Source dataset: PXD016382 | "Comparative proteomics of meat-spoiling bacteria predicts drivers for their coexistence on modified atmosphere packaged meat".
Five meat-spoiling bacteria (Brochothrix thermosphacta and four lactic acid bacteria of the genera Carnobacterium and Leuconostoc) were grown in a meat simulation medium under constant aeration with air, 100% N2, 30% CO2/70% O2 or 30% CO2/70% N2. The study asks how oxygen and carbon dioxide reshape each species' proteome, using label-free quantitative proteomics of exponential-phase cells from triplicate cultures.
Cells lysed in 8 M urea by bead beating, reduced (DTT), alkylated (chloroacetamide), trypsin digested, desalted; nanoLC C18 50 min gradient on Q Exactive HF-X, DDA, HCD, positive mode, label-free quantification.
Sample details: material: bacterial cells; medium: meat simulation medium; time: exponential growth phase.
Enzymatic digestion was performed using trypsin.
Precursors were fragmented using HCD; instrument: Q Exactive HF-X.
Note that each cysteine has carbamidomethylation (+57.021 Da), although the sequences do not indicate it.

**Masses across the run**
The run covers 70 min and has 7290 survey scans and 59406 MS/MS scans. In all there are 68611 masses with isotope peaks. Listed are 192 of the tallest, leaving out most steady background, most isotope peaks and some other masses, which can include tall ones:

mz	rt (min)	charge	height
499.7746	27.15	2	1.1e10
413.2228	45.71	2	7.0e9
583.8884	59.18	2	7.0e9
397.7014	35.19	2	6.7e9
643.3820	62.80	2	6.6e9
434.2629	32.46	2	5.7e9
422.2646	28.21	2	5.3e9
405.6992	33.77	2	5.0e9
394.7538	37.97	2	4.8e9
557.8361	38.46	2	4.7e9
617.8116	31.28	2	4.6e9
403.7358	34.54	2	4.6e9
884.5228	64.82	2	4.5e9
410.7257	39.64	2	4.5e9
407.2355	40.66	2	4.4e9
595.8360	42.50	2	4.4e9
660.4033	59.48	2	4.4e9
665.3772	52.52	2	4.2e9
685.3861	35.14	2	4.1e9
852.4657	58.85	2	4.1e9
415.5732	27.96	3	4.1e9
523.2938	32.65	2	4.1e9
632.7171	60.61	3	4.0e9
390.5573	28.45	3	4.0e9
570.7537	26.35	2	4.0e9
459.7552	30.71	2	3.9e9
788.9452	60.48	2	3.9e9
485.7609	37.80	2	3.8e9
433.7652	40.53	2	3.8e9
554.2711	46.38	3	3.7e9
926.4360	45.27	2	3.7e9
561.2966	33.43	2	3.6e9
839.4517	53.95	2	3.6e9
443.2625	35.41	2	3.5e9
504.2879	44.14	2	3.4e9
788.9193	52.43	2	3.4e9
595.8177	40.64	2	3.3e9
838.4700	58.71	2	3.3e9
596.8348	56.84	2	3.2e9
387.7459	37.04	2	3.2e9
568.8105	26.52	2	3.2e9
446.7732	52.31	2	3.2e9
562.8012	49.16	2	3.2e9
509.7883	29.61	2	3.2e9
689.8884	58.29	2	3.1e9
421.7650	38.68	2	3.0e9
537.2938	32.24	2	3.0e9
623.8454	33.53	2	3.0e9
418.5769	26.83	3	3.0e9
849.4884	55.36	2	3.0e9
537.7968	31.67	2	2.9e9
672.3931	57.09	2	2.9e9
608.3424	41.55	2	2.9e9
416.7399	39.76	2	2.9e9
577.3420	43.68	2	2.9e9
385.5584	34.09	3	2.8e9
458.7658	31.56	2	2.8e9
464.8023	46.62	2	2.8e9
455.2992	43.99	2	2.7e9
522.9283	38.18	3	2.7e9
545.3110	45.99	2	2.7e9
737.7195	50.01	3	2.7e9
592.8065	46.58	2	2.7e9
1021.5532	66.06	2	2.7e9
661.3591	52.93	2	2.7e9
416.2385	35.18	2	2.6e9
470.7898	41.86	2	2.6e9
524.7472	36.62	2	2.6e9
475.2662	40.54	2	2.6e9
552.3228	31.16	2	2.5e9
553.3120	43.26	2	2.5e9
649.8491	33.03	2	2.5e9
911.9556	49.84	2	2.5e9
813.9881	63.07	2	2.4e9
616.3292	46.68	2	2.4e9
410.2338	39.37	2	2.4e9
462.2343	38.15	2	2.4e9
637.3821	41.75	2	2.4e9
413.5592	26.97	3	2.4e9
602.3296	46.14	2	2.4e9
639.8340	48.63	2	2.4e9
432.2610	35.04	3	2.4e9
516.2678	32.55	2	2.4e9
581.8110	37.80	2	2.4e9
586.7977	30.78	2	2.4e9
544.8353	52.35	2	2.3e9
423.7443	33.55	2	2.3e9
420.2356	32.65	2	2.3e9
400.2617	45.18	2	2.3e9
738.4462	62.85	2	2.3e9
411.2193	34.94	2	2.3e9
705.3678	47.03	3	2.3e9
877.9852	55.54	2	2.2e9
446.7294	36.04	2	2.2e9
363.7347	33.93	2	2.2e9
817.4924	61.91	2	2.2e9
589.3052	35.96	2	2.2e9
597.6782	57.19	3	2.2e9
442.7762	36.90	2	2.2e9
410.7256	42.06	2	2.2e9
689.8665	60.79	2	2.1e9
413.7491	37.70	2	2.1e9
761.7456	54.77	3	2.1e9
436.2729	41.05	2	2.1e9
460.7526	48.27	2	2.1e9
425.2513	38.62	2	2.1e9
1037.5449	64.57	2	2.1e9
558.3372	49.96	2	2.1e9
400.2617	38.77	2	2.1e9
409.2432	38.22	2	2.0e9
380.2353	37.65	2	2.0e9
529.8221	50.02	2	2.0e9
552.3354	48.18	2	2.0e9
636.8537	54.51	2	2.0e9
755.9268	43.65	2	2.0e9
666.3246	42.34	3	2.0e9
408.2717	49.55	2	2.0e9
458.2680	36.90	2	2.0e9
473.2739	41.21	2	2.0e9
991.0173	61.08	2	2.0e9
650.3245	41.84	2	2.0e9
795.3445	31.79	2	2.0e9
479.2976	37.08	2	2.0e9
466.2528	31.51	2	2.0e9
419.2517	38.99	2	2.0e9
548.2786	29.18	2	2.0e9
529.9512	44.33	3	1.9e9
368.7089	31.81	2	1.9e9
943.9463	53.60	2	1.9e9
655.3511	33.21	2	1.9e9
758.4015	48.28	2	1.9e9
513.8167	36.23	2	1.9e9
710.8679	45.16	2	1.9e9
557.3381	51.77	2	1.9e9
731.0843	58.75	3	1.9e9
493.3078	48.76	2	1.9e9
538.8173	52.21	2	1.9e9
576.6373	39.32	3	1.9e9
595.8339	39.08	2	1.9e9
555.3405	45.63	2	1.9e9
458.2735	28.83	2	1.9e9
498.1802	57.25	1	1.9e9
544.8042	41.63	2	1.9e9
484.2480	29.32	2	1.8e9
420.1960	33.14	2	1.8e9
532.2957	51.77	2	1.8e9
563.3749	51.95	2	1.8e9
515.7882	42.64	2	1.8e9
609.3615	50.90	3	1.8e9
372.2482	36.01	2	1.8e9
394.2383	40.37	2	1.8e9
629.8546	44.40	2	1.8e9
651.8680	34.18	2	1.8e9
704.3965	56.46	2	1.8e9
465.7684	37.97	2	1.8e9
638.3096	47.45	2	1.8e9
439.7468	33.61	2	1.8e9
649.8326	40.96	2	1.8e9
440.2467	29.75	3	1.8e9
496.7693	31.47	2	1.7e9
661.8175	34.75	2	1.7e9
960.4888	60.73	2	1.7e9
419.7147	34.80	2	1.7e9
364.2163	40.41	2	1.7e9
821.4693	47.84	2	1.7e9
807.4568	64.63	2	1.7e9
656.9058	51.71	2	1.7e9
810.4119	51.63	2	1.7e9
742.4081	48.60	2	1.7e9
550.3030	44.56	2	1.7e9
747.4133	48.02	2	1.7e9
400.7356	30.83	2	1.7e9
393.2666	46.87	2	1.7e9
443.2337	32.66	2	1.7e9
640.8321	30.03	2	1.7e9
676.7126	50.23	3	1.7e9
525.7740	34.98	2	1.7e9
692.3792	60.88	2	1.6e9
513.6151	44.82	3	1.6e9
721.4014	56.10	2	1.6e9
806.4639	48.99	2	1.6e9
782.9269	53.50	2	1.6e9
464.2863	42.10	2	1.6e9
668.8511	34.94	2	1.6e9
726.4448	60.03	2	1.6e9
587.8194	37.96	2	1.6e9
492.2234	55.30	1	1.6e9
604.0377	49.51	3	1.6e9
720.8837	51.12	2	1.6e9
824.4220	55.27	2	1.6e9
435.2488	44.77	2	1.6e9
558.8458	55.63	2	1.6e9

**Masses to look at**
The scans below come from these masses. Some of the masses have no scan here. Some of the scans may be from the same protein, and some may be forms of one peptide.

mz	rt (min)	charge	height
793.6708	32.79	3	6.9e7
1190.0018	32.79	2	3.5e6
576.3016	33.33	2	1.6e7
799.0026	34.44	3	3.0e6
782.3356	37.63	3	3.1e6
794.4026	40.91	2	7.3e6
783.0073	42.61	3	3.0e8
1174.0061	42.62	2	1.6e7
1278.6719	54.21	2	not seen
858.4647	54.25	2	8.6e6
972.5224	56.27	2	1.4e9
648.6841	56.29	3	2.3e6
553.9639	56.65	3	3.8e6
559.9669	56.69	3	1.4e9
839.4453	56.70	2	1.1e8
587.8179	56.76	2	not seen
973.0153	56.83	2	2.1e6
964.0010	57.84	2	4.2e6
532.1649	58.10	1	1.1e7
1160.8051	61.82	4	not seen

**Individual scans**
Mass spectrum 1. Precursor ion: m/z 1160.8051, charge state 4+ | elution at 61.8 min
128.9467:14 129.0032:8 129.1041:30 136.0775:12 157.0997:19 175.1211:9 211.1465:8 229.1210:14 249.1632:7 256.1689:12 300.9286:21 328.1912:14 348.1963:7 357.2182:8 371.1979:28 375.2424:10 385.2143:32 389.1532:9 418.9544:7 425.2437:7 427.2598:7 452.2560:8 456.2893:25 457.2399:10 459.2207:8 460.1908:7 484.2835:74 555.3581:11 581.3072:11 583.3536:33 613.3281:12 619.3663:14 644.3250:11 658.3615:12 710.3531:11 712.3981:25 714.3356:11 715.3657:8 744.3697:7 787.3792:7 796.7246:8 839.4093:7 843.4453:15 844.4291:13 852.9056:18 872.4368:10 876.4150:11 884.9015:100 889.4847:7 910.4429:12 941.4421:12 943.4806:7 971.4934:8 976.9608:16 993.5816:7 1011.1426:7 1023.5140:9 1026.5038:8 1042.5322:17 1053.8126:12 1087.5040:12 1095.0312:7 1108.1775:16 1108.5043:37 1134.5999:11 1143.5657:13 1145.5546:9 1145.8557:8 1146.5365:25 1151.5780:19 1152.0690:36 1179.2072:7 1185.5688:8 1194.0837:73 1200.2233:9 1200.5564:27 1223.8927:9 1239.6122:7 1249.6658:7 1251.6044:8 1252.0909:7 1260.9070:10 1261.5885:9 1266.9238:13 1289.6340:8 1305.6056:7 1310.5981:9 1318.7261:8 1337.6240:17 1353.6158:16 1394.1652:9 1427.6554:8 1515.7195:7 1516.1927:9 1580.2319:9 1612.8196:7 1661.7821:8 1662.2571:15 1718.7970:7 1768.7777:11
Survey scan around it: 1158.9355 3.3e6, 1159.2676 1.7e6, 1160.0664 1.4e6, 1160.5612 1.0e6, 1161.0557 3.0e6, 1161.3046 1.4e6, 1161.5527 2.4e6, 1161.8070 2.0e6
Peak identities: y4 (581.3072); y5 (710.3531); y6 (839.4093); y7 (910.4429); y8 (1023.5140); y11 (1427.6554); y11++ (714.3356); y14 (1768.7777); y14++ (884.9015); y15++ (941.4421); y16++ (976.9608); y17++ (1026.5038); y19++ (1145.5546); y20++ (1194.0837); y21++ (1251.6044); y23++ (1337.6240); y24++ (1394.1652); y26++ (1515.7195); y27++ (1580.2319); y27+++ (1053.8126); y28++ (1661.7821); y28+++ (1108.1775); y29+++ (1145.8557); y30+++ (1200.2233); y31+++ (1223.8927); b2 (157.0997); b3 (256.1689); b4 (371.1979); b5 (484.2835); b6 (583.3536); b7 (712.3981); b8 (843.4453); b9 (971.4934); b10 (1042.5322); y14-CH4SO++ (852.9056); y20-NH3++ (1185.5688); a2 (129.1041); a5 (456.2893); a6 (555.3581); int(IP) (211.1465); int(DL) (229.1210); int(VDL) (328.1912); int(AYL) (348.1963); int(EMQ) (389.1532); int(VVDL) (427.2598); int(EMQA) (460.1908); int(PHTVAI) (619.3663); Y immonium (136.0775); y28+++ isotope (1108.5043); y30+++ isotope (1200.5564)
Candidate sequences:
1) GVVDLVEMQAYLYENELGDDPHTVAIPEDM(+15.99)QELAEEYRDK, probability 98%
Protein: Elongation factor G (fusA, A0A1D2JVD7)

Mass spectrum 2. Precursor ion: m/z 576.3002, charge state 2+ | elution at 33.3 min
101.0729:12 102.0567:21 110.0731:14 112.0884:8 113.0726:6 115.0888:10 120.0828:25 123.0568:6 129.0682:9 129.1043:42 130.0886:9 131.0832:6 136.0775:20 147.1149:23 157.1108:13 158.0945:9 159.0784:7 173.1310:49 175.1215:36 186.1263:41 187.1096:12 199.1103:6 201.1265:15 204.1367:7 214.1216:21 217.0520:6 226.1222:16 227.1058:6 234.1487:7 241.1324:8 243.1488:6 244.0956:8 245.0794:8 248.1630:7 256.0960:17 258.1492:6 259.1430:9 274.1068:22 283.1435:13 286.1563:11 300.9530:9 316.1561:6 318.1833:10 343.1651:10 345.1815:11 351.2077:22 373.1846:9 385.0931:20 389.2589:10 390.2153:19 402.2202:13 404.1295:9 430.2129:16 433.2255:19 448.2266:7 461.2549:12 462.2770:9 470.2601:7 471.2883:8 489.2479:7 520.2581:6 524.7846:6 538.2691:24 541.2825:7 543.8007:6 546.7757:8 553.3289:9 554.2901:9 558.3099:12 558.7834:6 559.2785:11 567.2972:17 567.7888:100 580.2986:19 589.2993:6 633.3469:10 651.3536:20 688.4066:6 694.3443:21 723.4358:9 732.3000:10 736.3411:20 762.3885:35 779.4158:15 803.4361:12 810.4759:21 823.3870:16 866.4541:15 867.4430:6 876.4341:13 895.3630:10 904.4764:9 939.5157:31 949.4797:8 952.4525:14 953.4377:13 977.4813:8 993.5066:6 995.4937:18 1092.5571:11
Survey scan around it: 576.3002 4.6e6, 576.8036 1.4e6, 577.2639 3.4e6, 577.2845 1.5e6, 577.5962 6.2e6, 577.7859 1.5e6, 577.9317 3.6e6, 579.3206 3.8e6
Peak identities: y1 (175.1215); y3 (390.2153); y7 (866.4541); y8 (995.4937); b2 (286.1563); b3 (433.2255); b4 (520.2581); b5 (633.3469); b6 (762.3885); b7 (876.4341); b8 (977.4813); b8++ (489.2479); y1-H2O (157.1108); y1-NH3 (158.0945); y2-NH3 (259.1430); y3-NH3 (373.1846); precursor-H2O++ (567.2972); precursor-NH3++ (567.7888); E immonium (102.0567); R-NH3 immonium (112.0884); F immonium (120.0828)
Candidate sequences:
1) REFSLENTR, probability 99%
Protein: Elongation factor G (fusA, A0A1D2JVD7)
Apparently also in the isolation window: REFFNETDEAVNKK/3 at m/z 576.29, with y1 (147.1149); y3 (389.2589); b4 (580.2986); y6 (688.4066); b5 (694.3443); y7 (803.4361); b6 (823.3870)

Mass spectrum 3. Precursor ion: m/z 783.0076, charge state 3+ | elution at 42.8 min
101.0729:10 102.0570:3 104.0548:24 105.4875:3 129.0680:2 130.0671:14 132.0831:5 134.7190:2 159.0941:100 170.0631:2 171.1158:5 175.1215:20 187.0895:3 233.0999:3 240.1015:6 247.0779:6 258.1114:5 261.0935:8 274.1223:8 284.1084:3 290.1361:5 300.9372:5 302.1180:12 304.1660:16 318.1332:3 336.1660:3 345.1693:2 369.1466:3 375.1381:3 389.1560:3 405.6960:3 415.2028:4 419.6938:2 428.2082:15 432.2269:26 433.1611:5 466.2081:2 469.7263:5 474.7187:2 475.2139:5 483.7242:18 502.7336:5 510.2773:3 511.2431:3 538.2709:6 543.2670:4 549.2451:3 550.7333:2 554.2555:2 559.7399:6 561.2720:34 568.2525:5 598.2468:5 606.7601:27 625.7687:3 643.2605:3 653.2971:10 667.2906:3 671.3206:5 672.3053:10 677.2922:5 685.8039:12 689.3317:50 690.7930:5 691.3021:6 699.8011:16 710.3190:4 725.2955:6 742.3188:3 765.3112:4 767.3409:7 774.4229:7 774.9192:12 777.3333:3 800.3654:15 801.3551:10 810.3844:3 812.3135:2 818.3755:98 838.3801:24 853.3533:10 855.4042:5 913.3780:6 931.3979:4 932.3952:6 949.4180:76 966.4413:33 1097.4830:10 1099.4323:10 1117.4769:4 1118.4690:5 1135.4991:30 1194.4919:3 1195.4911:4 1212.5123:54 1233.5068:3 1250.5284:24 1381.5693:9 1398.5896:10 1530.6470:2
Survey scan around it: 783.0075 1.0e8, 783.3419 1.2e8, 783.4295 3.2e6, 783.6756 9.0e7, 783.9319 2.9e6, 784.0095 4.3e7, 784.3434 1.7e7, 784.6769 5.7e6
Peak identities: y1 (175.1215); y2 (304.1660); y3 (432.2269); y4 (561.2720); y5 (689.3317); y5++ (345.1693); y6 (818.3755); y7 (949.4180); y7++ (475.2139); y8 (1135.4991); y8++ (568.2525); y9 (1250.5284); y9++ (625.7687); y10 (1381.5693); b2 (171.1158); b5 (538.2709); b6 (653.2971); b7 (710.3190); b8 (767.3409); b9 (838.3801); b9++ (419.6938); b10 (966.4413); b10++ (483.7242); b11 (1097.4830); b11++ (549.2451); b12 (1212.5123); b12++ (606.7601); b13 (1398.5896); b13++ (699.8011); y3-NH3 (415.2028); y5-H2O (671.3206); y5-NH3 (672.3053); y5-H2O++ (336.1660); y6-H2O (800.3654); y6-NH3 (801.3551); y7-NH3 (932.3952); y7-H2O++ (466.2081); y8-NH3 (1118.4690); y8-NH3++ (559.7399); y9-NH3 (1233.5068); b10-H2O++ (474.7187); b12-H2O (1194.4919); b12-NH3 (1195.4911); b12-NH3++ (598.2468); b13-H2O++ (690.7930); a5 (510.2773); a9 (810.3844); precursor-NH3+++ (777.3333); int(GA) (129.0680); int(ME-CO) (233.0999); int(EQ-H2O) (240.1015); int(MD) (247.0779); int(EQ) (258.1114); int(ME) (261.0935); int(DW-CO) (274.1223); int(WM-CO) (290.1361); int(DW) (302.1180); int(WM) (318.1332); int(QMD) (375.1381); int(MEQ) (389.1560); int(MDW) (433.1611); Q immonium (101.0729); E immonium (102.0570); M immonium (104.0548); W immonium (159.0941)
Candidate sequences:
1) IGETHDGGAQMDWMEQEQER, probability 99%
Protein: Elongation factor G (fusA, A0A1D2JVD7)

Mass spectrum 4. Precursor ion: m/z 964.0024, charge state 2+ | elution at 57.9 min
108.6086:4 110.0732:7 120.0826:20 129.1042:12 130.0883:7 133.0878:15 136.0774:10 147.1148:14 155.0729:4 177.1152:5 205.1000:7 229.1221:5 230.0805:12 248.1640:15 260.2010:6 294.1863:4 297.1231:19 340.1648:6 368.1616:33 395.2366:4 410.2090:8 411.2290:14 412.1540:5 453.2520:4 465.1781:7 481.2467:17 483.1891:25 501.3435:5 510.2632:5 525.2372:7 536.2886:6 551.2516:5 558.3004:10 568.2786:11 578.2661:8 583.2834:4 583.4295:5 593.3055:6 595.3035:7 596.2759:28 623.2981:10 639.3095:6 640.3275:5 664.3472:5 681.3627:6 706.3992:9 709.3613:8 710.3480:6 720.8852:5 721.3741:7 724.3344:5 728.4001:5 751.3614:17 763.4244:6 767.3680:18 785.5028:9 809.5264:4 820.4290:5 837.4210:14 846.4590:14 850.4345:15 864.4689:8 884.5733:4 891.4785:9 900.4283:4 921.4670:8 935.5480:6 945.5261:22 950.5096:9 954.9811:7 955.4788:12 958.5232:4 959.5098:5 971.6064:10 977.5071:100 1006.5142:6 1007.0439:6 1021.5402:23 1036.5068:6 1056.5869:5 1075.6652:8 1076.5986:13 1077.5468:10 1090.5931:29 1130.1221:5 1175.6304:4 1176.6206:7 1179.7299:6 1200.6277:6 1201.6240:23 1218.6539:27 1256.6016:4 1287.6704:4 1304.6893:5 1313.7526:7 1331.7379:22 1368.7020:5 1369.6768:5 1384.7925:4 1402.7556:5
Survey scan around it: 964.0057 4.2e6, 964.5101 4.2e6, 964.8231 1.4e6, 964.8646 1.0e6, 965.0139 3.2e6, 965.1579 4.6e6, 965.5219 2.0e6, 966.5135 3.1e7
Peak identities: y1 (147.1148); y2 (294.1863); y3 (395.2366); y4 (510.2632); y5 (639.3095); y6 (710.3480); y7 (767.3680); y9 (977.5071); y10 (1090.5931); y11 (1218.6539); y12 (1331.7379); b2 (229.1221); b6 (525.2372); b7 (596.2759); b8 (709.3613); b9 (837.4210); b10 (950.5096); y1-H2O (129.1042); y1-NH3 (130.0883); y11-NH3 (1201.6240); b7-H2O (578.2661); a7 (568.2786); a8 (681.3627); int(AN(-17.03)AG) (297.1231); int(PIGAED) (583.2834); F immonium (120.0826)
Candidate sequences:
1) LDAN(-17.03)AGAIQLPIGAEDTFK, probability 70%
Protein: Elongation factor G (fusA, A0A1D2JVD7), if the peptide is right

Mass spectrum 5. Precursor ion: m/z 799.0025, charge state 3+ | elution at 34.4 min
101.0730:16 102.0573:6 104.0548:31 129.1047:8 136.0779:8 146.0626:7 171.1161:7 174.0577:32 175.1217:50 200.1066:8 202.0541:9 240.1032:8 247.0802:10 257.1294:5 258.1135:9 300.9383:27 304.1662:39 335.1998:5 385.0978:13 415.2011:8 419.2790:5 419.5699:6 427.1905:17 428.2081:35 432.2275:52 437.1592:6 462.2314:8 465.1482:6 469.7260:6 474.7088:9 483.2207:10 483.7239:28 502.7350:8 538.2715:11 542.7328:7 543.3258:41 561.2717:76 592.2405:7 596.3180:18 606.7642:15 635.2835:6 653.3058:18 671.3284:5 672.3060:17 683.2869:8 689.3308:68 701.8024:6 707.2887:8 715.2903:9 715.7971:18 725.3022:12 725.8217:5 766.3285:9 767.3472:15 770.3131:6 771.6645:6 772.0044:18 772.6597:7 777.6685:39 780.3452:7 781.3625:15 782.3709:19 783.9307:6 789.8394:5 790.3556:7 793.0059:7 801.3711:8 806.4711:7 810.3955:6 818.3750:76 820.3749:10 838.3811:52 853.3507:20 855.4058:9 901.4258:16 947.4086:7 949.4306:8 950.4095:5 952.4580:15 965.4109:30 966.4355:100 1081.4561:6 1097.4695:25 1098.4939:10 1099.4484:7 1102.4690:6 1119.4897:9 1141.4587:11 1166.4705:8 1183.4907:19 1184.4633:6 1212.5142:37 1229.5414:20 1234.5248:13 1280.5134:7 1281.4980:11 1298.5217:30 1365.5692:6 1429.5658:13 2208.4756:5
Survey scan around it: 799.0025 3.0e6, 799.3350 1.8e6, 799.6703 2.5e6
Relative to scan 3, this peptide measures about 47.98 Da heavier. Recurring here: scan 3's b12, b12++, y1, y2, y3, y4, y5 and y6. Shifted by that mass, divided by the ion's charge: scan 3's y8 to 1183.4907, y8++ to 592.2405, y9 to 1298.5217, y10 to 1429.5658.
Peak identities: y1 (175.1217); y2 (304.1662); y3 (432.2275); y4 (561.2717); y5 (689.3308); y6 (818.3750); y7 (965.4109); y8 (1183.4907); y8++ (592.2405); y9 (1298.5217); y10 (1429.5658); y10++ (715.2903); y19++ (1141.4587); b2 (171.1161); b5 (538.2715); b6 (653.3058); b8 (767.3472); b9 (838.3811); b10 (966.4355); b10++ (483.7239); b12 (1212.5142); b12++ (606.7642); b13++ (715.7971); y3-NH3 (415.2011); y5-H2O (671.3284); y5-NH3 (672.3060); y7-H2O (947.4086); y8-CH4SO (1119.4897); y8-NH3 (1166.4705); y9-H2O (1280.5134); y9-NH3 (1281.4980); y10-CH4SO++ (683.2869); y11-H2O++ (770.3131); b6-H2O (635.2835); b9-H2O (820.3749); b13-NH3++ (707.2887); precursor-CH4SO+++ (777.6685); precursor-H2O+++ (793.0059); int(AQ) (200.1066); int(EQ-H2O) (240.1032); int(MD) (247.0802); int(GAQ) (257.1294); int(EQ) (258.1135); int(MDW(+31.99)) (465.1482); Q immonium (101.0730); E immonium (102.0573); M immonium (104.0548)
Candidate sequences:
1) IGETHDGGAQMDW(+31.99)M(+15.99)EQEQER, probability 90%
Protein: Elongation factor G (fusA, A0A1D2JVD7)

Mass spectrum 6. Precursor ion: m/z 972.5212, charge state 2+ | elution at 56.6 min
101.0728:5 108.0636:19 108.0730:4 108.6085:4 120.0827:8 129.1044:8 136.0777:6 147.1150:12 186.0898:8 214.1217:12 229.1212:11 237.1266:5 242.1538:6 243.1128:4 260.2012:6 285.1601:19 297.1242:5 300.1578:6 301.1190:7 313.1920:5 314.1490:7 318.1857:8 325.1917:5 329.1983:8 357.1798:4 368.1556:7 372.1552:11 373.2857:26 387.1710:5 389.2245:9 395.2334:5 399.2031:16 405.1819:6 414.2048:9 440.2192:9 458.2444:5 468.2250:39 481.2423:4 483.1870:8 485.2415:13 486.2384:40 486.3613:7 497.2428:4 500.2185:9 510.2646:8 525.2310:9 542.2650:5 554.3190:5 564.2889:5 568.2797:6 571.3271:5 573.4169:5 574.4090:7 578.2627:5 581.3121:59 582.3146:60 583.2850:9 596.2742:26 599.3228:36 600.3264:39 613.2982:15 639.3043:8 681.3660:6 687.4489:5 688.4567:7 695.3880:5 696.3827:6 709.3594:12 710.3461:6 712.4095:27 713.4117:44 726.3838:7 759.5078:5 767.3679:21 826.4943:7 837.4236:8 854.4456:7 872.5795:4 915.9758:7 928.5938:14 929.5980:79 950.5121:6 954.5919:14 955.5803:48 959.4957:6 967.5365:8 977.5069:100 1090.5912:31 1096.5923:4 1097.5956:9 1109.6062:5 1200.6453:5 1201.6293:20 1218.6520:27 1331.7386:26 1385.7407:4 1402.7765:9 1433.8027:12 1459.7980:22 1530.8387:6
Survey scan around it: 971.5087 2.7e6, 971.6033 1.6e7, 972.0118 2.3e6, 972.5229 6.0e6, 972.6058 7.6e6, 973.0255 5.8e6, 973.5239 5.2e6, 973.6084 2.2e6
Peak identities: y1 (147.1150); y3 (395.2334); y4 (510.2646); y5 (639.3043); y6 (710.3461); y7 (767.3679); y9 (977.5069); y10 (1090.5912); y11 (1218.6520); y12 (1331.7386); y13 (1402.7765); y14 (1459.7980); y15 (1530.8387); y18++ (915.9758); b2 (229.1212); b3 (300.1578); b4 (414.2048); b5 (485.2415); b6 (542.2650); b7 (613.2982); b8 (726.3838); b9 (854.4456); b10 (967.5365); y1-H2O (129.1044); y9-H2O (959.4957); y11-H2O (1200.6453); y11-NH3 (1201.6293); y13-NH3 (1385.7407); b6-NH3 (525.2310); b7-NH3 (596.2742); b8-NH3 (709.3594); b9-NH3 (837.4236); b10-NH3 (950.5121); int(GAI) (242.1538); int(NAG) (243.1128); int(DAN) (301.1190); int(AIQ) (313.1920); int(ANAG) (314.1490); int(DANA) (372.1552); Q immonium (101.0728); F immonium (120.0827)
Candidate sequences:
1) LDANAGAIQLPIGAEDTFK, probability 99%
Protein: Elongation factor G (fusA, A0A1D2JVD7)

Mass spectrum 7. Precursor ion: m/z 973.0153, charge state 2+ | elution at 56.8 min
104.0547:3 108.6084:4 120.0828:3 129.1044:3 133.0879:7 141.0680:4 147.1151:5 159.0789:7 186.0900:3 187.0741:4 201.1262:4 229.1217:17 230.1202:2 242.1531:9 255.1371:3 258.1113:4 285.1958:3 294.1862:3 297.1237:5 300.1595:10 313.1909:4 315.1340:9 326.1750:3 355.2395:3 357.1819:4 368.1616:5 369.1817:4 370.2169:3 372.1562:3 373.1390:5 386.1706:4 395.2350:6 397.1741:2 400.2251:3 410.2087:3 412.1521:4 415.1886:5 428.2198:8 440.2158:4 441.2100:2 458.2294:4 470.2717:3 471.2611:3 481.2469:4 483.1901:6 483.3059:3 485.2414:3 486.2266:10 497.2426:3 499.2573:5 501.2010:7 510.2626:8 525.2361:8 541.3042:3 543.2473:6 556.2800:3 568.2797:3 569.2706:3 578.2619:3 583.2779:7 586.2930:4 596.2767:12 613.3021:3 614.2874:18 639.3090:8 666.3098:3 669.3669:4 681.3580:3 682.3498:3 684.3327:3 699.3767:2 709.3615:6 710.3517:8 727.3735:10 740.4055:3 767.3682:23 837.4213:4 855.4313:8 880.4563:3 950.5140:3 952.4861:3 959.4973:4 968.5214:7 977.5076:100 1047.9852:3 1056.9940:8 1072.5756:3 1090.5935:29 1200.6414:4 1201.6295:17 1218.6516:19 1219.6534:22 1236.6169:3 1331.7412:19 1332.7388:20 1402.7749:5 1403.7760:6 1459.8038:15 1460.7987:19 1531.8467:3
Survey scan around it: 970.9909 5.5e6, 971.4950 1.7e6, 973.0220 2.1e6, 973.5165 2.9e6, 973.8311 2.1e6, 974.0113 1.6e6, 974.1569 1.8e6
Against scan 6, the neutral mass is about 0.99 Da heavier. The peaks in common include scan 6's y6, y7, y9, y10, y11, y12, y13 and y14. Moved by the same mass: scan 6's b4 to 415.1886, b5 to 486.2266, b6 to 543.2473, b7 to 614.2874, b8 to 727.3735.
Peak identities: y1 (147.1151); y2 (294.1862); y3 (395.2350); y4 (510.2626); y5 (639.3090); y6 (710.3517); y7 (767.3682); y8 (880.4563); y9 (977.5076); y10 (1090.5935); y11 (1218.6516); y12 (1331.7412); y13 (1402.7749); y14 (1459.8038); b2 (229.1217); b3 (300.1595); b4 (415.1886); b5 (486.2266); b6 (543.2473); b7 (614.2874); b8 (727.3735); b9 (855.4313); b10 (968.5214); y1-H2O (129.1044); y9-H2O (959.4973); y10-H2O (1072.5756); y11-H2O (1200.6414); y11-NH3 (1201.6295); b4-H2O (397.1741); b6-H2O (525.2361); b7-H2O (596.2767); b8-H2O (709.3615); b9-H2O (837.4213); b10-H2O (950.5140); a2 (201.1262); a5 (458.2294); a7 (586.2930); a8 (699.3767); int(DA-CO) (159.0789); int(DA) (187.0741); int(IQ) (242.1531); int(AN(+0.98)A) (258.1113); int(AIQ) (313.1909); int(AN(+0.98)AG) (315.1340); int(IQL) (355.2395); int(GAIQ) (370.2169); int(DAN(+0.98)A) (373.1390); int(PIGAED) (583.2779); F immonium (120.0828); y11 isotope (1219.6534); y12 isotope (1332.7388); y13 isotope (1403.7760); y14 isotope (1460.7987)
Candidate sequences:
1) LDAN(+0.98)AGAIQLPIGAEDTFK, probability 99%
Protein: Elongation factor G (fusA, A0A1D2JVD7)

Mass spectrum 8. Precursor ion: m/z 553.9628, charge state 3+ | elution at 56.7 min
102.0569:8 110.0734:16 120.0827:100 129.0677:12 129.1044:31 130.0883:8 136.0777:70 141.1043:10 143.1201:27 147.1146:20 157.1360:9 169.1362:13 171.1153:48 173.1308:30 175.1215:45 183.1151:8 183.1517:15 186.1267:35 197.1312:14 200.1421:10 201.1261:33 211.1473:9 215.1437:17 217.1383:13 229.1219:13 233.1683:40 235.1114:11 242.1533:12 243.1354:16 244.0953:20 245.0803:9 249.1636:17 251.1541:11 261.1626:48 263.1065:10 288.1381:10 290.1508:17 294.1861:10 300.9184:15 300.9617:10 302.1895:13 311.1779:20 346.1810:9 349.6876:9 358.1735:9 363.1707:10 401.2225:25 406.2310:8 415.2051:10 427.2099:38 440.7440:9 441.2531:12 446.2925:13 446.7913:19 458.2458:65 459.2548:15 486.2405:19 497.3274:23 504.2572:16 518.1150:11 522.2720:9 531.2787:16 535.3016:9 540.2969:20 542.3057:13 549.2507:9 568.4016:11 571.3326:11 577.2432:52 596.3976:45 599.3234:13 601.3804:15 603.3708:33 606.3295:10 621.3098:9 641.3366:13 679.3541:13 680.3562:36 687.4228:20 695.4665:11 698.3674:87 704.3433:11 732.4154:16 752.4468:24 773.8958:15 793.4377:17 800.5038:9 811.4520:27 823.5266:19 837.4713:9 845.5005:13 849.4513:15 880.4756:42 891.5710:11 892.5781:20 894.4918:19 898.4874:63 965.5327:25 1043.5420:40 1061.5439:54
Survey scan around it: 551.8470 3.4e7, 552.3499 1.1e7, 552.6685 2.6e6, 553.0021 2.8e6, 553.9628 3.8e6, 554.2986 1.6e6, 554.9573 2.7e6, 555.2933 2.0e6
Peak identities: y1 (175.1215); y2 (290.1508); y3 (427.2099); y4 (540.2969); y6 (698.3674); y6++ (349.6876); y7 (811.4520); y7++ (406.2310); y8 (880.4756); y8++ (440.7440); y9 (1043.5420); y9++ (522.2720); y14++ (773.8958); b2 (171.1153); b3 (242.1533); b5 (504.2572); y6-H2O (680.3562); y7-H2O (793.4377); b5-H2O (486.2405); b6-H2O (599.3234); a2 (143.1201); int(GAD) (244.0953); int(LYS(-18.01)) (346.1810); H immonium (110.0734); F immonium (120.0827); Y immonium (136.0777)
Candidate sequences:
1) IGADFLYS(-18.01)LGTLHDR, probability 55%
2) IGAD(-18.01)FLYSLGTLHDR, probability 35%
Protein: Elongation factor G (fusA, A0A1D2JVD7)

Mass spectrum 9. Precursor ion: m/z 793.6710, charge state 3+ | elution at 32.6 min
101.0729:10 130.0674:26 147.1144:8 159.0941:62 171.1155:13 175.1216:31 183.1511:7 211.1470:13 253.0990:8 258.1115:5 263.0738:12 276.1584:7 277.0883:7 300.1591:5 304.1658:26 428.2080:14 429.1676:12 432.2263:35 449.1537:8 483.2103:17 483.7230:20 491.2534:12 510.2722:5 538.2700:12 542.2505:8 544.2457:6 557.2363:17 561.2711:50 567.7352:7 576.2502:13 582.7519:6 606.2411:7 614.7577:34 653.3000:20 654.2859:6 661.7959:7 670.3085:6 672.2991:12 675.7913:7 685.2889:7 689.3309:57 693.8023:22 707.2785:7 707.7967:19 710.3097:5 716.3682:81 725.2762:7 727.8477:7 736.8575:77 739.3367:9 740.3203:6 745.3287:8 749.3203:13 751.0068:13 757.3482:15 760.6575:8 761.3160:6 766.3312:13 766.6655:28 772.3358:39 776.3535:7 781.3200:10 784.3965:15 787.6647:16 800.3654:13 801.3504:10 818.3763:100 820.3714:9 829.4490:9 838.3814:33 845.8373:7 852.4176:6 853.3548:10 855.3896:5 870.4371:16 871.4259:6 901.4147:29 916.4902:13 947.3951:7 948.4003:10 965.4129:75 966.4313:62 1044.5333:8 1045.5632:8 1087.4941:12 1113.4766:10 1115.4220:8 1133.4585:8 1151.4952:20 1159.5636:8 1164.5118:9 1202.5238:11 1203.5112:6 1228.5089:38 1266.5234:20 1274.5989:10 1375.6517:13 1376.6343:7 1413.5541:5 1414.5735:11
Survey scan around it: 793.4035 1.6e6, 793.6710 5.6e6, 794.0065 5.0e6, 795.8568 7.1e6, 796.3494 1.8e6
Relative to scan 5, the neutral mass is about 15.99 Da lighter. The peaks in common include that scan's b10++, y1, y2, y3, y4, y5, y6 and y7. Moved by the same mass, divided by the ion's charge: that scan's b13++ to 707.7967, y10 to 1413.5541, y10++ to 707.2785, y19++ to 1133.4585.
Peak identities: y1 (175.1216); y2 (304.1658); y3 (432.2263); y4 (561.2711); y5 (689.3309); y6 (818.3763); y7 (965.4129); y7++ (483.2103); y8 (1151.4952); y8++ (576.2502); y9 (1266.5234); y10 (1413.5541); y10++ (707.2785); y19++ (1133.4585); b2 (171.1155); b3 (300.1591); b5 (538.2700); b6 (653.3000); b9 (838.3814); b10++ (483.7230); b11 (1113.4766); b12 (1228.5089); b12++ (614.7577); b13++ (707.7967); b14++ (781.3200); b15++ (845.8373); y4-NH3 (544.2457); y5-NH3 (672.2991); y6-H2O (800.3654); y6-NH3 (801.3504); y7-CH4SO (901.4147); y7-H2O (947.3951); y8-CH4SO (1087.4941); y8-NH3++ (567.7352); y9-CH4SO (1202.5238); b9-H2O (820.3714); b12-CH4SO (1164.5118); b12-NH3++ (606.2411); a5 (510.2722); precursor-CH4SO+++ (772.3358); precursor-H2O+++ (787.6647); int(HD) (253.0990); int(EQ) (258.1115); int(M(+15.99)D) (263.0738); int(M(+15.99)E) (277.0883); int(M(+15.99)DW) (449.1537); Q immonium (101.0729); W immonium (159.0941)
Candidate sequences:
1) IGETHDGGAQM(+15.99)DWM(+15.99)EQEQER, probability 99%
Protein: Elongation factor G (fusA, A0A1D2JVD7)
Apparently also in the isolation window: IPTDDQSLPQSQEK/2 at m/z 793.40, with y1 (147.1144); b2 (211.1470); y2 (276.1584); y4 (491.2534); b5 (542.2505); y6 (716.3682); b7 (757.3482); y7 (829.4490); b8 (870.4371); y8 (916.4902); y11 (1274.5989); y12 (1375.6517)

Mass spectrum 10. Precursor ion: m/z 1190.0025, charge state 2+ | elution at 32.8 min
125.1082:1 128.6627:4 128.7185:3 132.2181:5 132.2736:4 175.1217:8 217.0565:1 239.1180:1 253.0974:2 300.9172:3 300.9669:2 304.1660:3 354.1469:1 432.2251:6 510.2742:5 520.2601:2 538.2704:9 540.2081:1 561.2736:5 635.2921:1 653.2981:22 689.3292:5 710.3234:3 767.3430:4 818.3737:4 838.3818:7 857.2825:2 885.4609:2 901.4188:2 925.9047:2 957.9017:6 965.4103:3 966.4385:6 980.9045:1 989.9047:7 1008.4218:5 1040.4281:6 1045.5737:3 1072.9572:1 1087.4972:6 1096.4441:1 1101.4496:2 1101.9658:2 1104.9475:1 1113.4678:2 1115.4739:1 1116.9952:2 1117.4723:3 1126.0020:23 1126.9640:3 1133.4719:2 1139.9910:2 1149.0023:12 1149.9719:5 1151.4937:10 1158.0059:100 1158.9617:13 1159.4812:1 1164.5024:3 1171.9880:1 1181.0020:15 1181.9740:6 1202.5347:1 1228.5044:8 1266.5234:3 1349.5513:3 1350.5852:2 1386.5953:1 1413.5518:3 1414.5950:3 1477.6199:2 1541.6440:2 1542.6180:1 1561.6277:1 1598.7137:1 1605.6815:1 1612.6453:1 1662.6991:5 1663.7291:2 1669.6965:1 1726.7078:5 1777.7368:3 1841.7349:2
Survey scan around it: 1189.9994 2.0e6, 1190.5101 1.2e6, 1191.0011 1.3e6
The same neutral mass as scan 9, in a different charge state and at about the same time. The peaks in common include scan 9's y3, y4, y5, y6, y7, y8, y9 and y10.
Peak identities: y1 (175.1217); y2 (304.1660); y3 (432.2251); y4 (561.2736); y5 (689.3292); y6 (818.3737); y7 (965.4103); y8 (1151.4937); y9 (1266.5234); y10 (1413.5518); y11 (1541.6440); y12 (1612.6453); y13 (1669.6965); y14 (1726.7078); y15 (1841.7349); y16++ (989.9047); y17++ (1040.4281); y18++ (1104.9475); b5 (538.2704); b6 (653.2981); b7 (710.3234); b8 (767.3430); b9 (838.3818); b10 (966.4385); b11 (1113.4678); b12 (1228.5044); b13 (1414.5950); b14 (1561.6277); y7-CH4SO (901.4188); y8-CH4SO (1087.4972); y8-H2O (1133.4719); y11-CH4SO (1477.6199); y13-CH4SO (1605.6815); y14-CH4SO (1662.6991); y15-CH4SO (1777.7368); y16-CH4SO++ (957.9017); y16-H2O++ (980.9045); y17-CH4SO++ (1008.4218); b5-H2O (520.2601); b6-H2O (635.2921); b11-NH3 (1096.4441); b12-CH4SO (1164.5024); b13-CH4SO (1350.5852); a5 (510.2742); a13 (1386.5953); precursor-CH4SO++ (1158.0059); precursor-H2O++ (1181.0020); int(THD) (354.1469)
Candidate sequences:
1) IGETHDGGAQM(+15.99)DWM(+15.99)EQEQER, probability 99%
Protein: Elongation factor G (fusA, A0A1D2JVD7)

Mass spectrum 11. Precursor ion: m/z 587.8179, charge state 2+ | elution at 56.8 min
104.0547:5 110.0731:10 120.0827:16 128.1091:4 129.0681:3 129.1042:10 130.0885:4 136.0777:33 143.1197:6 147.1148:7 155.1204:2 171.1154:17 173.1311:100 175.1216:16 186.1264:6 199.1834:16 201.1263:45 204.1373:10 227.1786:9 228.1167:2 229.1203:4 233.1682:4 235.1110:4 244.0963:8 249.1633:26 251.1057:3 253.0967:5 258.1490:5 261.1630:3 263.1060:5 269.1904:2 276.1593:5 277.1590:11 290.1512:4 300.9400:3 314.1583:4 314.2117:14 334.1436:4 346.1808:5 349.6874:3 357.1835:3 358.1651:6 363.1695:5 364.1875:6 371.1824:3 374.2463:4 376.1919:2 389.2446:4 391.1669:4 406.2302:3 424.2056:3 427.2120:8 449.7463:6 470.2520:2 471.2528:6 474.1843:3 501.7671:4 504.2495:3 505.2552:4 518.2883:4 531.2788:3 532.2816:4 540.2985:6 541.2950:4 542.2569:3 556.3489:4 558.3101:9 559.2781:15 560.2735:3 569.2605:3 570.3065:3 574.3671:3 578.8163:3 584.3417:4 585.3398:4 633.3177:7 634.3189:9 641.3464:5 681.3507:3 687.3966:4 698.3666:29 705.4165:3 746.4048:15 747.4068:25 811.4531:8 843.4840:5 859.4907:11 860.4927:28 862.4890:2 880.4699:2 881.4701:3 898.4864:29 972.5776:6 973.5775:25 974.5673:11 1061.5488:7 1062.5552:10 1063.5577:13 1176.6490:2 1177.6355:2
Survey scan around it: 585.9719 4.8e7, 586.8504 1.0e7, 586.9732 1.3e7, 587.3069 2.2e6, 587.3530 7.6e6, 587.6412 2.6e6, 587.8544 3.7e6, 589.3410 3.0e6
Peak identities: y1 (175.1216); y2 (290.1512); y3 (427.2120); y4 (540.2985); y5 (641.3464); y6 (698.3666); y6++ (349.6874); y7 (811.4531); y7++ (406.2302); y8 (898.4864); y8++ (449.7463); y9 (1061.5488); y9++ (531.2788); b2 (277.1590); b3 (364.1875); y8-H2O (880.4699); b3-H2O (346.1808); a2 (249.1633); precursor-H2O++ (578.8163); int(SLG) (258.1490); H immonium (110.0731); Y immonium (136.0777)
Candidate sequences:
1) LYSLGTLHDR, probability 90%
Protein: Elongation factor G (fusA, A0A1D2JVD7)

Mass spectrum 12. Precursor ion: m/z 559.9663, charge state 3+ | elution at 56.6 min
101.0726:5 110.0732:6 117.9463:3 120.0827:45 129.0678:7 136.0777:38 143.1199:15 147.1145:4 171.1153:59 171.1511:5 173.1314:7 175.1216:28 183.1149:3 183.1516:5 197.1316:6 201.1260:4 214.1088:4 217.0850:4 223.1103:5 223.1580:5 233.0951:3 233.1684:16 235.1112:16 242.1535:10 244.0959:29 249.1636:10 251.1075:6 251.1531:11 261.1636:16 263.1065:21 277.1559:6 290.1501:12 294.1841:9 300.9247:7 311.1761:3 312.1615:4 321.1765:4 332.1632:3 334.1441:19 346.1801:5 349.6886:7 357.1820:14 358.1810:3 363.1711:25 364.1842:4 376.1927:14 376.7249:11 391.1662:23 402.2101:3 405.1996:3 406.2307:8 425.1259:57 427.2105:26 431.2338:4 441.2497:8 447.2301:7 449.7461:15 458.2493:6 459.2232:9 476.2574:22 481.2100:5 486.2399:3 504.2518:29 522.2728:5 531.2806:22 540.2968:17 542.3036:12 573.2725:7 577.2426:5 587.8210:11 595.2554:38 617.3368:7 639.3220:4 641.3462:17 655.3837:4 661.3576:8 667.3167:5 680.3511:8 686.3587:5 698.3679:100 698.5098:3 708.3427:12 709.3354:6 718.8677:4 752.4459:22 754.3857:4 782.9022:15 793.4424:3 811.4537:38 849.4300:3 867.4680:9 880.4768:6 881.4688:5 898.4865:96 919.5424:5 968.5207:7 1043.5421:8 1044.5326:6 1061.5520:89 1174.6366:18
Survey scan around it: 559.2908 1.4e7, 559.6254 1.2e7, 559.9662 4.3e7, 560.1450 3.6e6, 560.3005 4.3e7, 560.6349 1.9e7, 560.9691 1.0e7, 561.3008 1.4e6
Against scan 11, the neutral mass is about 503.26 Da heavier. Shared peaks include scan 11's y6, y6++, y7, y7++, y8, y8++, y9 and y9++.
Peak identities: y1 (175.1216); y2 (290.1501); y3 (427.2105); y3++ (214.1088); y4 (540.2968); y5 (641.3462); y5++ (321.1765); y6 (698.3679); y6++ (349.6886); y7 (811.4537); y7++ (406.2307); y8 (898.4865); y8++ (449.7461); y9 (1061.5520); y9++ (531.2806); y10 (1174.6366); y10++ (587.8210); y11++ (661.3576); y12++ (718.8677); y13++ (754.3857); y14++ (782.9022); b2 (171.1153); b3 (242.1535); b4 (357.1820); b5 (504.2518); b6 (617.3368); y6-H2O (680.3511); y7-H2O (793.4424); y8-H2O (880.4768); y9-H2O (1043.5421); y9-NH3 (1044.5326); y9-H2O++ (522.2728); b5-H2O (486.2399); b8-H2O (849.4300); a2 (143.1199); a5 (476.2574); int(GA-CO) (101.0726); int(GA) (129.0678); int(SL-CO) (173.1314); int(SL-H2O) (183.1149); int(SL) (201.1260); int(YS-CO) (223.1103); int(YS-H2O) (233.0951); int(FL-CO) (233.1684); int(DF-CO) (235.1112); int(GAD) (244.0959); int(LY-CO) (249.1636); int(YS) (251.1075); int(FL) (261.1636); int(DF) (263.1065); int(LY) (277.1559); int(ADF) (334.1441); int(DFL) (376.1927); int(GADF) (391.1662); int(ADFL) (447.2301); H immonium (110.0732); F immonium (120.0827); Y immonium (136.0777)
Candidate sequences:
1) IGADFLYSLGTLHDR, probability 99%
Protein: Elongation factor G (fusA, A0A1D2JVD7)
Apparently also in the isolation window: HLNDNITDPITFFK/3 at m/z 558.96, with y1 (147.1145); b2 (251.1531); y2 (294.1841); y4 (542.3036); y6 (752.4459); y7 (867.4680); y8 (968.5207)

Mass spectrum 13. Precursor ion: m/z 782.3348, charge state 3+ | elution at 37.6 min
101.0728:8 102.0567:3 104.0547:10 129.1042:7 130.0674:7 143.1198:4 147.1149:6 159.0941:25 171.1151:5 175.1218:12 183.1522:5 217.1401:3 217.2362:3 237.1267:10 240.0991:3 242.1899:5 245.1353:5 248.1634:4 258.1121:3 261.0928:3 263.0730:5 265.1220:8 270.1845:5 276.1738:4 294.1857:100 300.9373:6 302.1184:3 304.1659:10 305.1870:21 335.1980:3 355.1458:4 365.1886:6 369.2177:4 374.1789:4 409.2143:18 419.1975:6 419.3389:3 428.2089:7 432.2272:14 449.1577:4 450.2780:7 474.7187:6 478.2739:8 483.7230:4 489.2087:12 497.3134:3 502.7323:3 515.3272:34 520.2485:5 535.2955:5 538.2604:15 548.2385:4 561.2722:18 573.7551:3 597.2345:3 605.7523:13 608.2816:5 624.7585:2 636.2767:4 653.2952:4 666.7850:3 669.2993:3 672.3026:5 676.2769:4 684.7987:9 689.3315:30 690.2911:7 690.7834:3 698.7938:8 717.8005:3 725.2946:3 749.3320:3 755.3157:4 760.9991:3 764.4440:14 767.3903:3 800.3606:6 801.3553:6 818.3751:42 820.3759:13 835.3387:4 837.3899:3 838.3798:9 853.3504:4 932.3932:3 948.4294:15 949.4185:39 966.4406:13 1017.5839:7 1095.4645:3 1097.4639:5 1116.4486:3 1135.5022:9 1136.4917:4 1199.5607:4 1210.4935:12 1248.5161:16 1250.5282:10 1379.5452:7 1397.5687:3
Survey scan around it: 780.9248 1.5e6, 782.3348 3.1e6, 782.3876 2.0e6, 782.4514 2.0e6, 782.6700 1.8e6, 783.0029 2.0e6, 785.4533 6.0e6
Peak identities: no assignments
Candidate sequences: no peptide assigned

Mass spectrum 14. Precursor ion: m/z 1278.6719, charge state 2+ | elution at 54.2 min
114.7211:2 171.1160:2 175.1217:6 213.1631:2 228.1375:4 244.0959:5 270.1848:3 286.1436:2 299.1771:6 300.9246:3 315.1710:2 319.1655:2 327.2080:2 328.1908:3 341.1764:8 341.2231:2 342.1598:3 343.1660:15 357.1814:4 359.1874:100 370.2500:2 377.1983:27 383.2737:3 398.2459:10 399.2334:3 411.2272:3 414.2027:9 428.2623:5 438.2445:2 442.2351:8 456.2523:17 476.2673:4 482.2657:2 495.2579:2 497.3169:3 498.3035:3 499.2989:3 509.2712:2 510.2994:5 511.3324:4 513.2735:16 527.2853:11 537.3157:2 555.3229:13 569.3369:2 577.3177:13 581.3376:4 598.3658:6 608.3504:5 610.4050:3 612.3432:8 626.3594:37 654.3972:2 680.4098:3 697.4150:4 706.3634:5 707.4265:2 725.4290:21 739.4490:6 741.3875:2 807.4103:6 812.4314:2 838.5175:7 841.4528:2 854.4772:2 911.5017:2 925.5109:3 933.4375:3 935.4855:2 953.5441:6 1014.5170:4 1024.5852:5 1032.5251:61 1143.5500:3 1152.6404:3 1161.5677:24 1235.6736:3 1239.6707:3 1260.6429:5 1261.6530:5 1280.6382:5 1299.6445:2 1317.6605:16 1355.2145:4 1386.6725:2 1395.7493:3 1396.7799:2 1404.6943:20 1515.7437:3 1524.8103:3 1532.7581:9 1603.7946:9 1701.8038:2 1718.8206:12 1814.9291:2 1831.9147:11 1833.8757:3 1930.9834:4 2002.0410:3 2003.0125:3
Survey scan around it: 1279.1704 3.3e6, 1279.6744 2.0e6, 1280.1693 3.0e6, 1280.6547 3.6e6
Peak identities: y1 (175.1217); y2 (377.1983); y3 (476.2673); y4 (577.3177); y5 (706.3634); y6 (807.4103); y8 (1032.5251); y9 (1161.5677); y10 (1260.6429); y11 (1317.6605); y12 (1404.6943); y13 (1532.7581); y14 (1603.7946); y15 (1718.8206); y16 (1831.9147); y17 (1930.9834); b2 (213.1631); b3 (328.1908); b5 (456.2523); b6 (555.3229); b7 (626.3594); b8 (725.4290); b9 (838.5175); b10 (953.5441); b11 (1024.5852); b12 (1152.6404); b13 (1239.6707); b16 (1524.8103); y2-H2O (359.1874); y8-H2O (1014.5170); y9-H2O (1143.5500); y11-H2O (1299.6445); y12-H2O (1386.6725); y13-NH3 (1515.7437); y15-NH3 (1701.8038); b5-H2O (438.2445); b6-H2O (537.3157); b7-H2O (608.3504); a7 (598.3658); int(AV) (171.1160); int(GAV) (228.1375); int(DGA) (244.0959); int(VAV) (270.1848); int(LDG) (286.1436); int(GAVA) (299.1771); int(AVAV) (341.2231); int(DGAV) (343.1660); int(LDGA) (357.1814); int(VAVL) (383.2737); y10 isotope (1261.6530)
Candidate sequences:
1) VLDGAVAVLDAQSGVEPQTETVW(+15.99)R, probability 90%
Protein: Elongation factor G (fusA, A0A1D2JVD7)

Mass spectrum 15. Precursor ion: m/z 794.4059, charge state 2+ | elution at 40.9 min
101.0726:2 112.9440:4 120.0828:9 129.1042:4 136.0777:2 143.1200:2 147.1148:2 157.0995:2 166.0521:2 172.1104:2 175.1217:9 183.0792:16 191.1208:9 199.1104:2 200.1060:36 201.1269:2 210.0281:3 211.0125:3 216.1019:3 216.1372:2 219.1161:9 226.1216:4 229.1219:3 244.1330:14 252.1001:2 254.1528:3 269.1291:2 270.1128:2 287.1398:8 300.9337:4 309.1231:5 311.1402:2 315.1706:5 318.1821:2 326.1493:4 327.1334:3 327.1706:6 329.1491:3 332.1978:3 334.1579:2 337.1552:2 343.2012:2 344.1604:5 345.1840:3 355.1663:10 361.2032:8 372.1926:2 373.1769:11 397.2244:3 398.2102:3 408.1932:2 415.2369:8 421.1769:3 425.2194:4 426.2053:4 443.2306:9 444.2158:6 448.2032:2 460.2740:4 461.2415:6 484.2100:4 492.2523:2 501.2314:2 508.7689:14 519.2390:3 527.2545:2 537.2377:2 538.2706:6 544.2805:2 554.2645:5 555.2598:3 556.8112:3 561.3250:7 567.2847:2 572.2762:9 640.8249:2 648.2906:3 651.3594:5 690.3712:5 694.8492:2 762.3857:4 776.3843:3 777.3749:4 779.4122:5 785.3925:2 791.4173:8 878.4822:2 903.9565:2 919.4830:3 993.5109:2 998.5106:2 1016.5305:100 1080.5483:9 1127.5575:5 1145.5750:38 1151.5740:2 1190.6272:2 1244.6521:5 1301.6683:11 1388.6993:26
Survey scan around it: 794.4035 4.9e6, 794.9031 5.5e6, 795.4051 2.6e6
Peak identities: y1 (175.1217); y2 (361.2032); y3 (460.2740); y4 (561.3250); y5 (690.3712); y6 (791.4173); y7 (919.4830); y8 (1016.5305); y8++ (508.7689); y9 (1145.5750); y10 (1244.6521); y11 (1301.6683); y12 (1388.6993); y12++ (694.8492); b2 (200.1060); b3 (287.1398); b4 (344.1604); b5 (443.2306); b6 (572.2762); y9-H2O (1127.5575); b2-NH3 (183.0792); b3-H2O (269.1291); b3-NH3 (270.1128); b4-H2O (326.1493); b4-NH3 (327.1334); b5-H2O (425.2194); b5-NH3 (426.2053); b6-H2O (554.2645); a2 (172.1104); a5 (415.2369); a6 (544.2805); precursor-H2O++ (785.3925); int(GV-CO) (129.1042); int(GV) (157.0995); int(TV) (201.1269); int(QS) (216.1019); int(PQ) (226.1216); int(VE) (229.1219); int(SGV) (244.1330); int(PQT) (327.1706); int(EPQ-H2O) (337.1552); int(EPQ) (355.1663); int(QSGV) (372.1926); int(SGVE) (373.1769); Q immonium (101.0726)
Candidate sequences:
1) AQSGVEPQTETVWR, probability 99%
Protein: Elongation factor G (fusA, A0A1D2JVD7)

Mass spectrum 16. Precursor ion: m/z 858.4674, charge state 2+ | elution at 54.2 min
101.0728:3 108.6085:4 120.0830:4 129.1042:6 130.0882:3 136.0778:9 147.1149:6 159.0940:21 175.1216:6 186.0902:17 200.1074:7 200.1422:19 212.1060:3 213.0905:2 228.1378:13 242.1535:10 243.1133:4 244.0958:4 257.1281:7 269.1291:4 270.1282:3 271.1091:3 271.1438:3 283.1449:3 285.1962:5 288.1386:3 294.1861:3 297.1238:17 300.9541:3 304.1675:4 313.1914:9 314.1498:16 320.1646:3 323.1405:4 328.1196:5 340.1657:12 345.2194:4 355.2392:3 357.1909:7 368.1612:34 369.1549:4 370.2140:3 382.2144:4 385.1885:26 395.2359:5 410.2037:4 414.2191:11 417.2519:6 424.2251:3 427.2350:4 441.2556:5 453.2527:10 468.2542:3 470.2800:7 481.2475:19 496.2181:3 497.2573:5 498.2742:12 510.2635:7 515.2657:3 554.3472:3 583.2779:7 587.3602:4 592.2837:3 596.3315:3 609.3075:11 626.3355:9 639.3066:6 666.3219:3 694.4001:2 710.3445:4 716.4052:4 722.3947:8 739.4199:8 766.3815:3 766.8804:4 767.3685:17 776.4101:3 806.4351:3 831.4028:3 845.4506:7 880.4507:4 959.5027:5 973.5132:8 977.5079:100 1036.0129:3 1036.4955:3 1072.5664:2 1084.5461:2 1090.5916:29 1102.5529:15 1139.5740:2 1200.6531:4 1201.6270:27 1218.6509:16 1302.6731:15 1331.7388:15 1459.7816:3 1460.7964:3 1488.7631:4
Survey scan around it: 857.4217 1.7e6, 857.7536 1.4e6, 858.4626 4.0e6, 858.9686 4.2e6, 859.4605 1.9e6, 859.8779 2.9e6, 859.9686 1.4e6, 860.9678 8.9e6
Compared with scan 6, this peptide measures about 228.11 Da lighter. Recurring here: that scan's y4, y5, y6, y7, y9, y10, y11 and y12. Shifted by that mass: scan 6's b5 to 257.1281 (b3 here), b6 to 314.1498 (b4 here), b7 to 385.1885 (b5 here), b8 to 498.2742 (b6 here), b9 to 626.3355 (b7 here).
Peak identities: y1 (147.1149); y2 (294.1861); y3 (395.2359); y4 (510.2635); y5 (639.3066); y6 (710.3445); y7 (767.3685); y8 (880.4507); y9 (977.5079); y10 (1090.5916); y11 (1218.6509); y12 (1331.7388); b2 (186.0902); b3 (257.1281); b4 (314.1498); b5 (385.1885); b6 (498.2742); b7 (626.3355); b8 (739.4199); y1-H2O (129.1042); y1-NH3 (130.0882); y9-H2O (959.5027); y11-H2O (1200.6531); y11-NH3 (1201.6270); b4-NH3 (297.1238); b5-NH3 (368.1612); b6-NH3 (481.2475); b7-NH3 (609.3075); b8-NH3 (722.3947); a5 (357.1909); a6 (470.2800); int(AGA) (200.1074); int(IQ) (242.1535); int(NAG) (243.1133); int(AIQ) (313.1914); int(IQL) (355.2392); int(GAIQ) (370.2140); int(PIGAE) (468.2542); int(PIGAED) (583.2779); Q immonium (101.0728); F immonium (120.0830)
Candidate sequences:
1) ANAGAIQLPIGAEDTFK, probability 99%
Protein: Elongation factor G (fusA, A0A1D2JVD7)

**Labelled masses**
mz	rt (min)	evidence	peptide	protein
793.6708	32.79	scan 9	IGETHDGGAQM(+15.99)DWM(+15.99)EQEQER	fusA
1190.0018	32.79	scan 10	IGETHDGGAQM(+15.99)DWM(+15.99)EQEQER	fusA
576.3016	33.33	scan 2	REFSLENTR	fusA
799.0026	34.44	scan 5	IGETHDGGAQMDW(+31.99)M(+15.99)EQEQER	fusA
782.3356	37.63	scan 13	not assigned	-
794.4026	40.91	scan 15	AQSGVEPQTETVWR	fusA
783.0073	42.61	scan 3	IGETHDGGAQMDWMEQEQER	fusA
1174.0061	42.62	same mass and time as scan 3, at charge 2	IGETHDGGAQMDWMEQEQER	fusA
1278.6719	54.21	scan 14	VLDGAVAVLDAQSGVEPQTETVW(+15.99)R	fusA
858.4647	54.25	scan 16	ANAGAIQLPIGAEDTFK	fusA
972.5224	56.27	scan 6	LDANAGAIQLPIGAEDTFK	fusA
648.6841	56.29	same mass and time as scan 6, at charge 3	LDANAGAIQLPIGAEDTFK	fusA
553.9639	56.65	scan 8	IGADFLYS(-18.01)LGTLHDR (site uncertain)	fusA
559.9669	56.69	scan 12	IGADFLYSLGTLHDR	fusA
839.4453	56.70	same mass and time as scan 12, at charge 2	IGADFLYSLGTLHDR	fusA
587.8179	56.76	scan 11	LYSLGTLHDR	fusA
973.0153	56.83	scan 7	LDAN(+0.98)AGAIQLPIGAEDTFK	fusA
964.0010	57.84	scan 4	LDAN(-17.03)AGAIQLPIGAEDTFK (uncertain)	fusA, if the peptide is right
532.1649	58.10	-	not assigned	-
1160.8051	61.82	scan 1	GVVDLVEMQAYLYENELGDDPHTVAIPEDM(+15.99)QELAEEYRDK	fusA

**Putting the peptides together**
- Scans 1, 2, 3, 5, 6, 7, 8, 9, 10, 11, 12, 14, 15 and 16: 9 peptides of Elongation factor G (fusA, A0A1D2JVD7). These scans cover residues 3-11, 40-59, 98-121 and 140-213 of its 691 residues. Scan 4 may belong here too.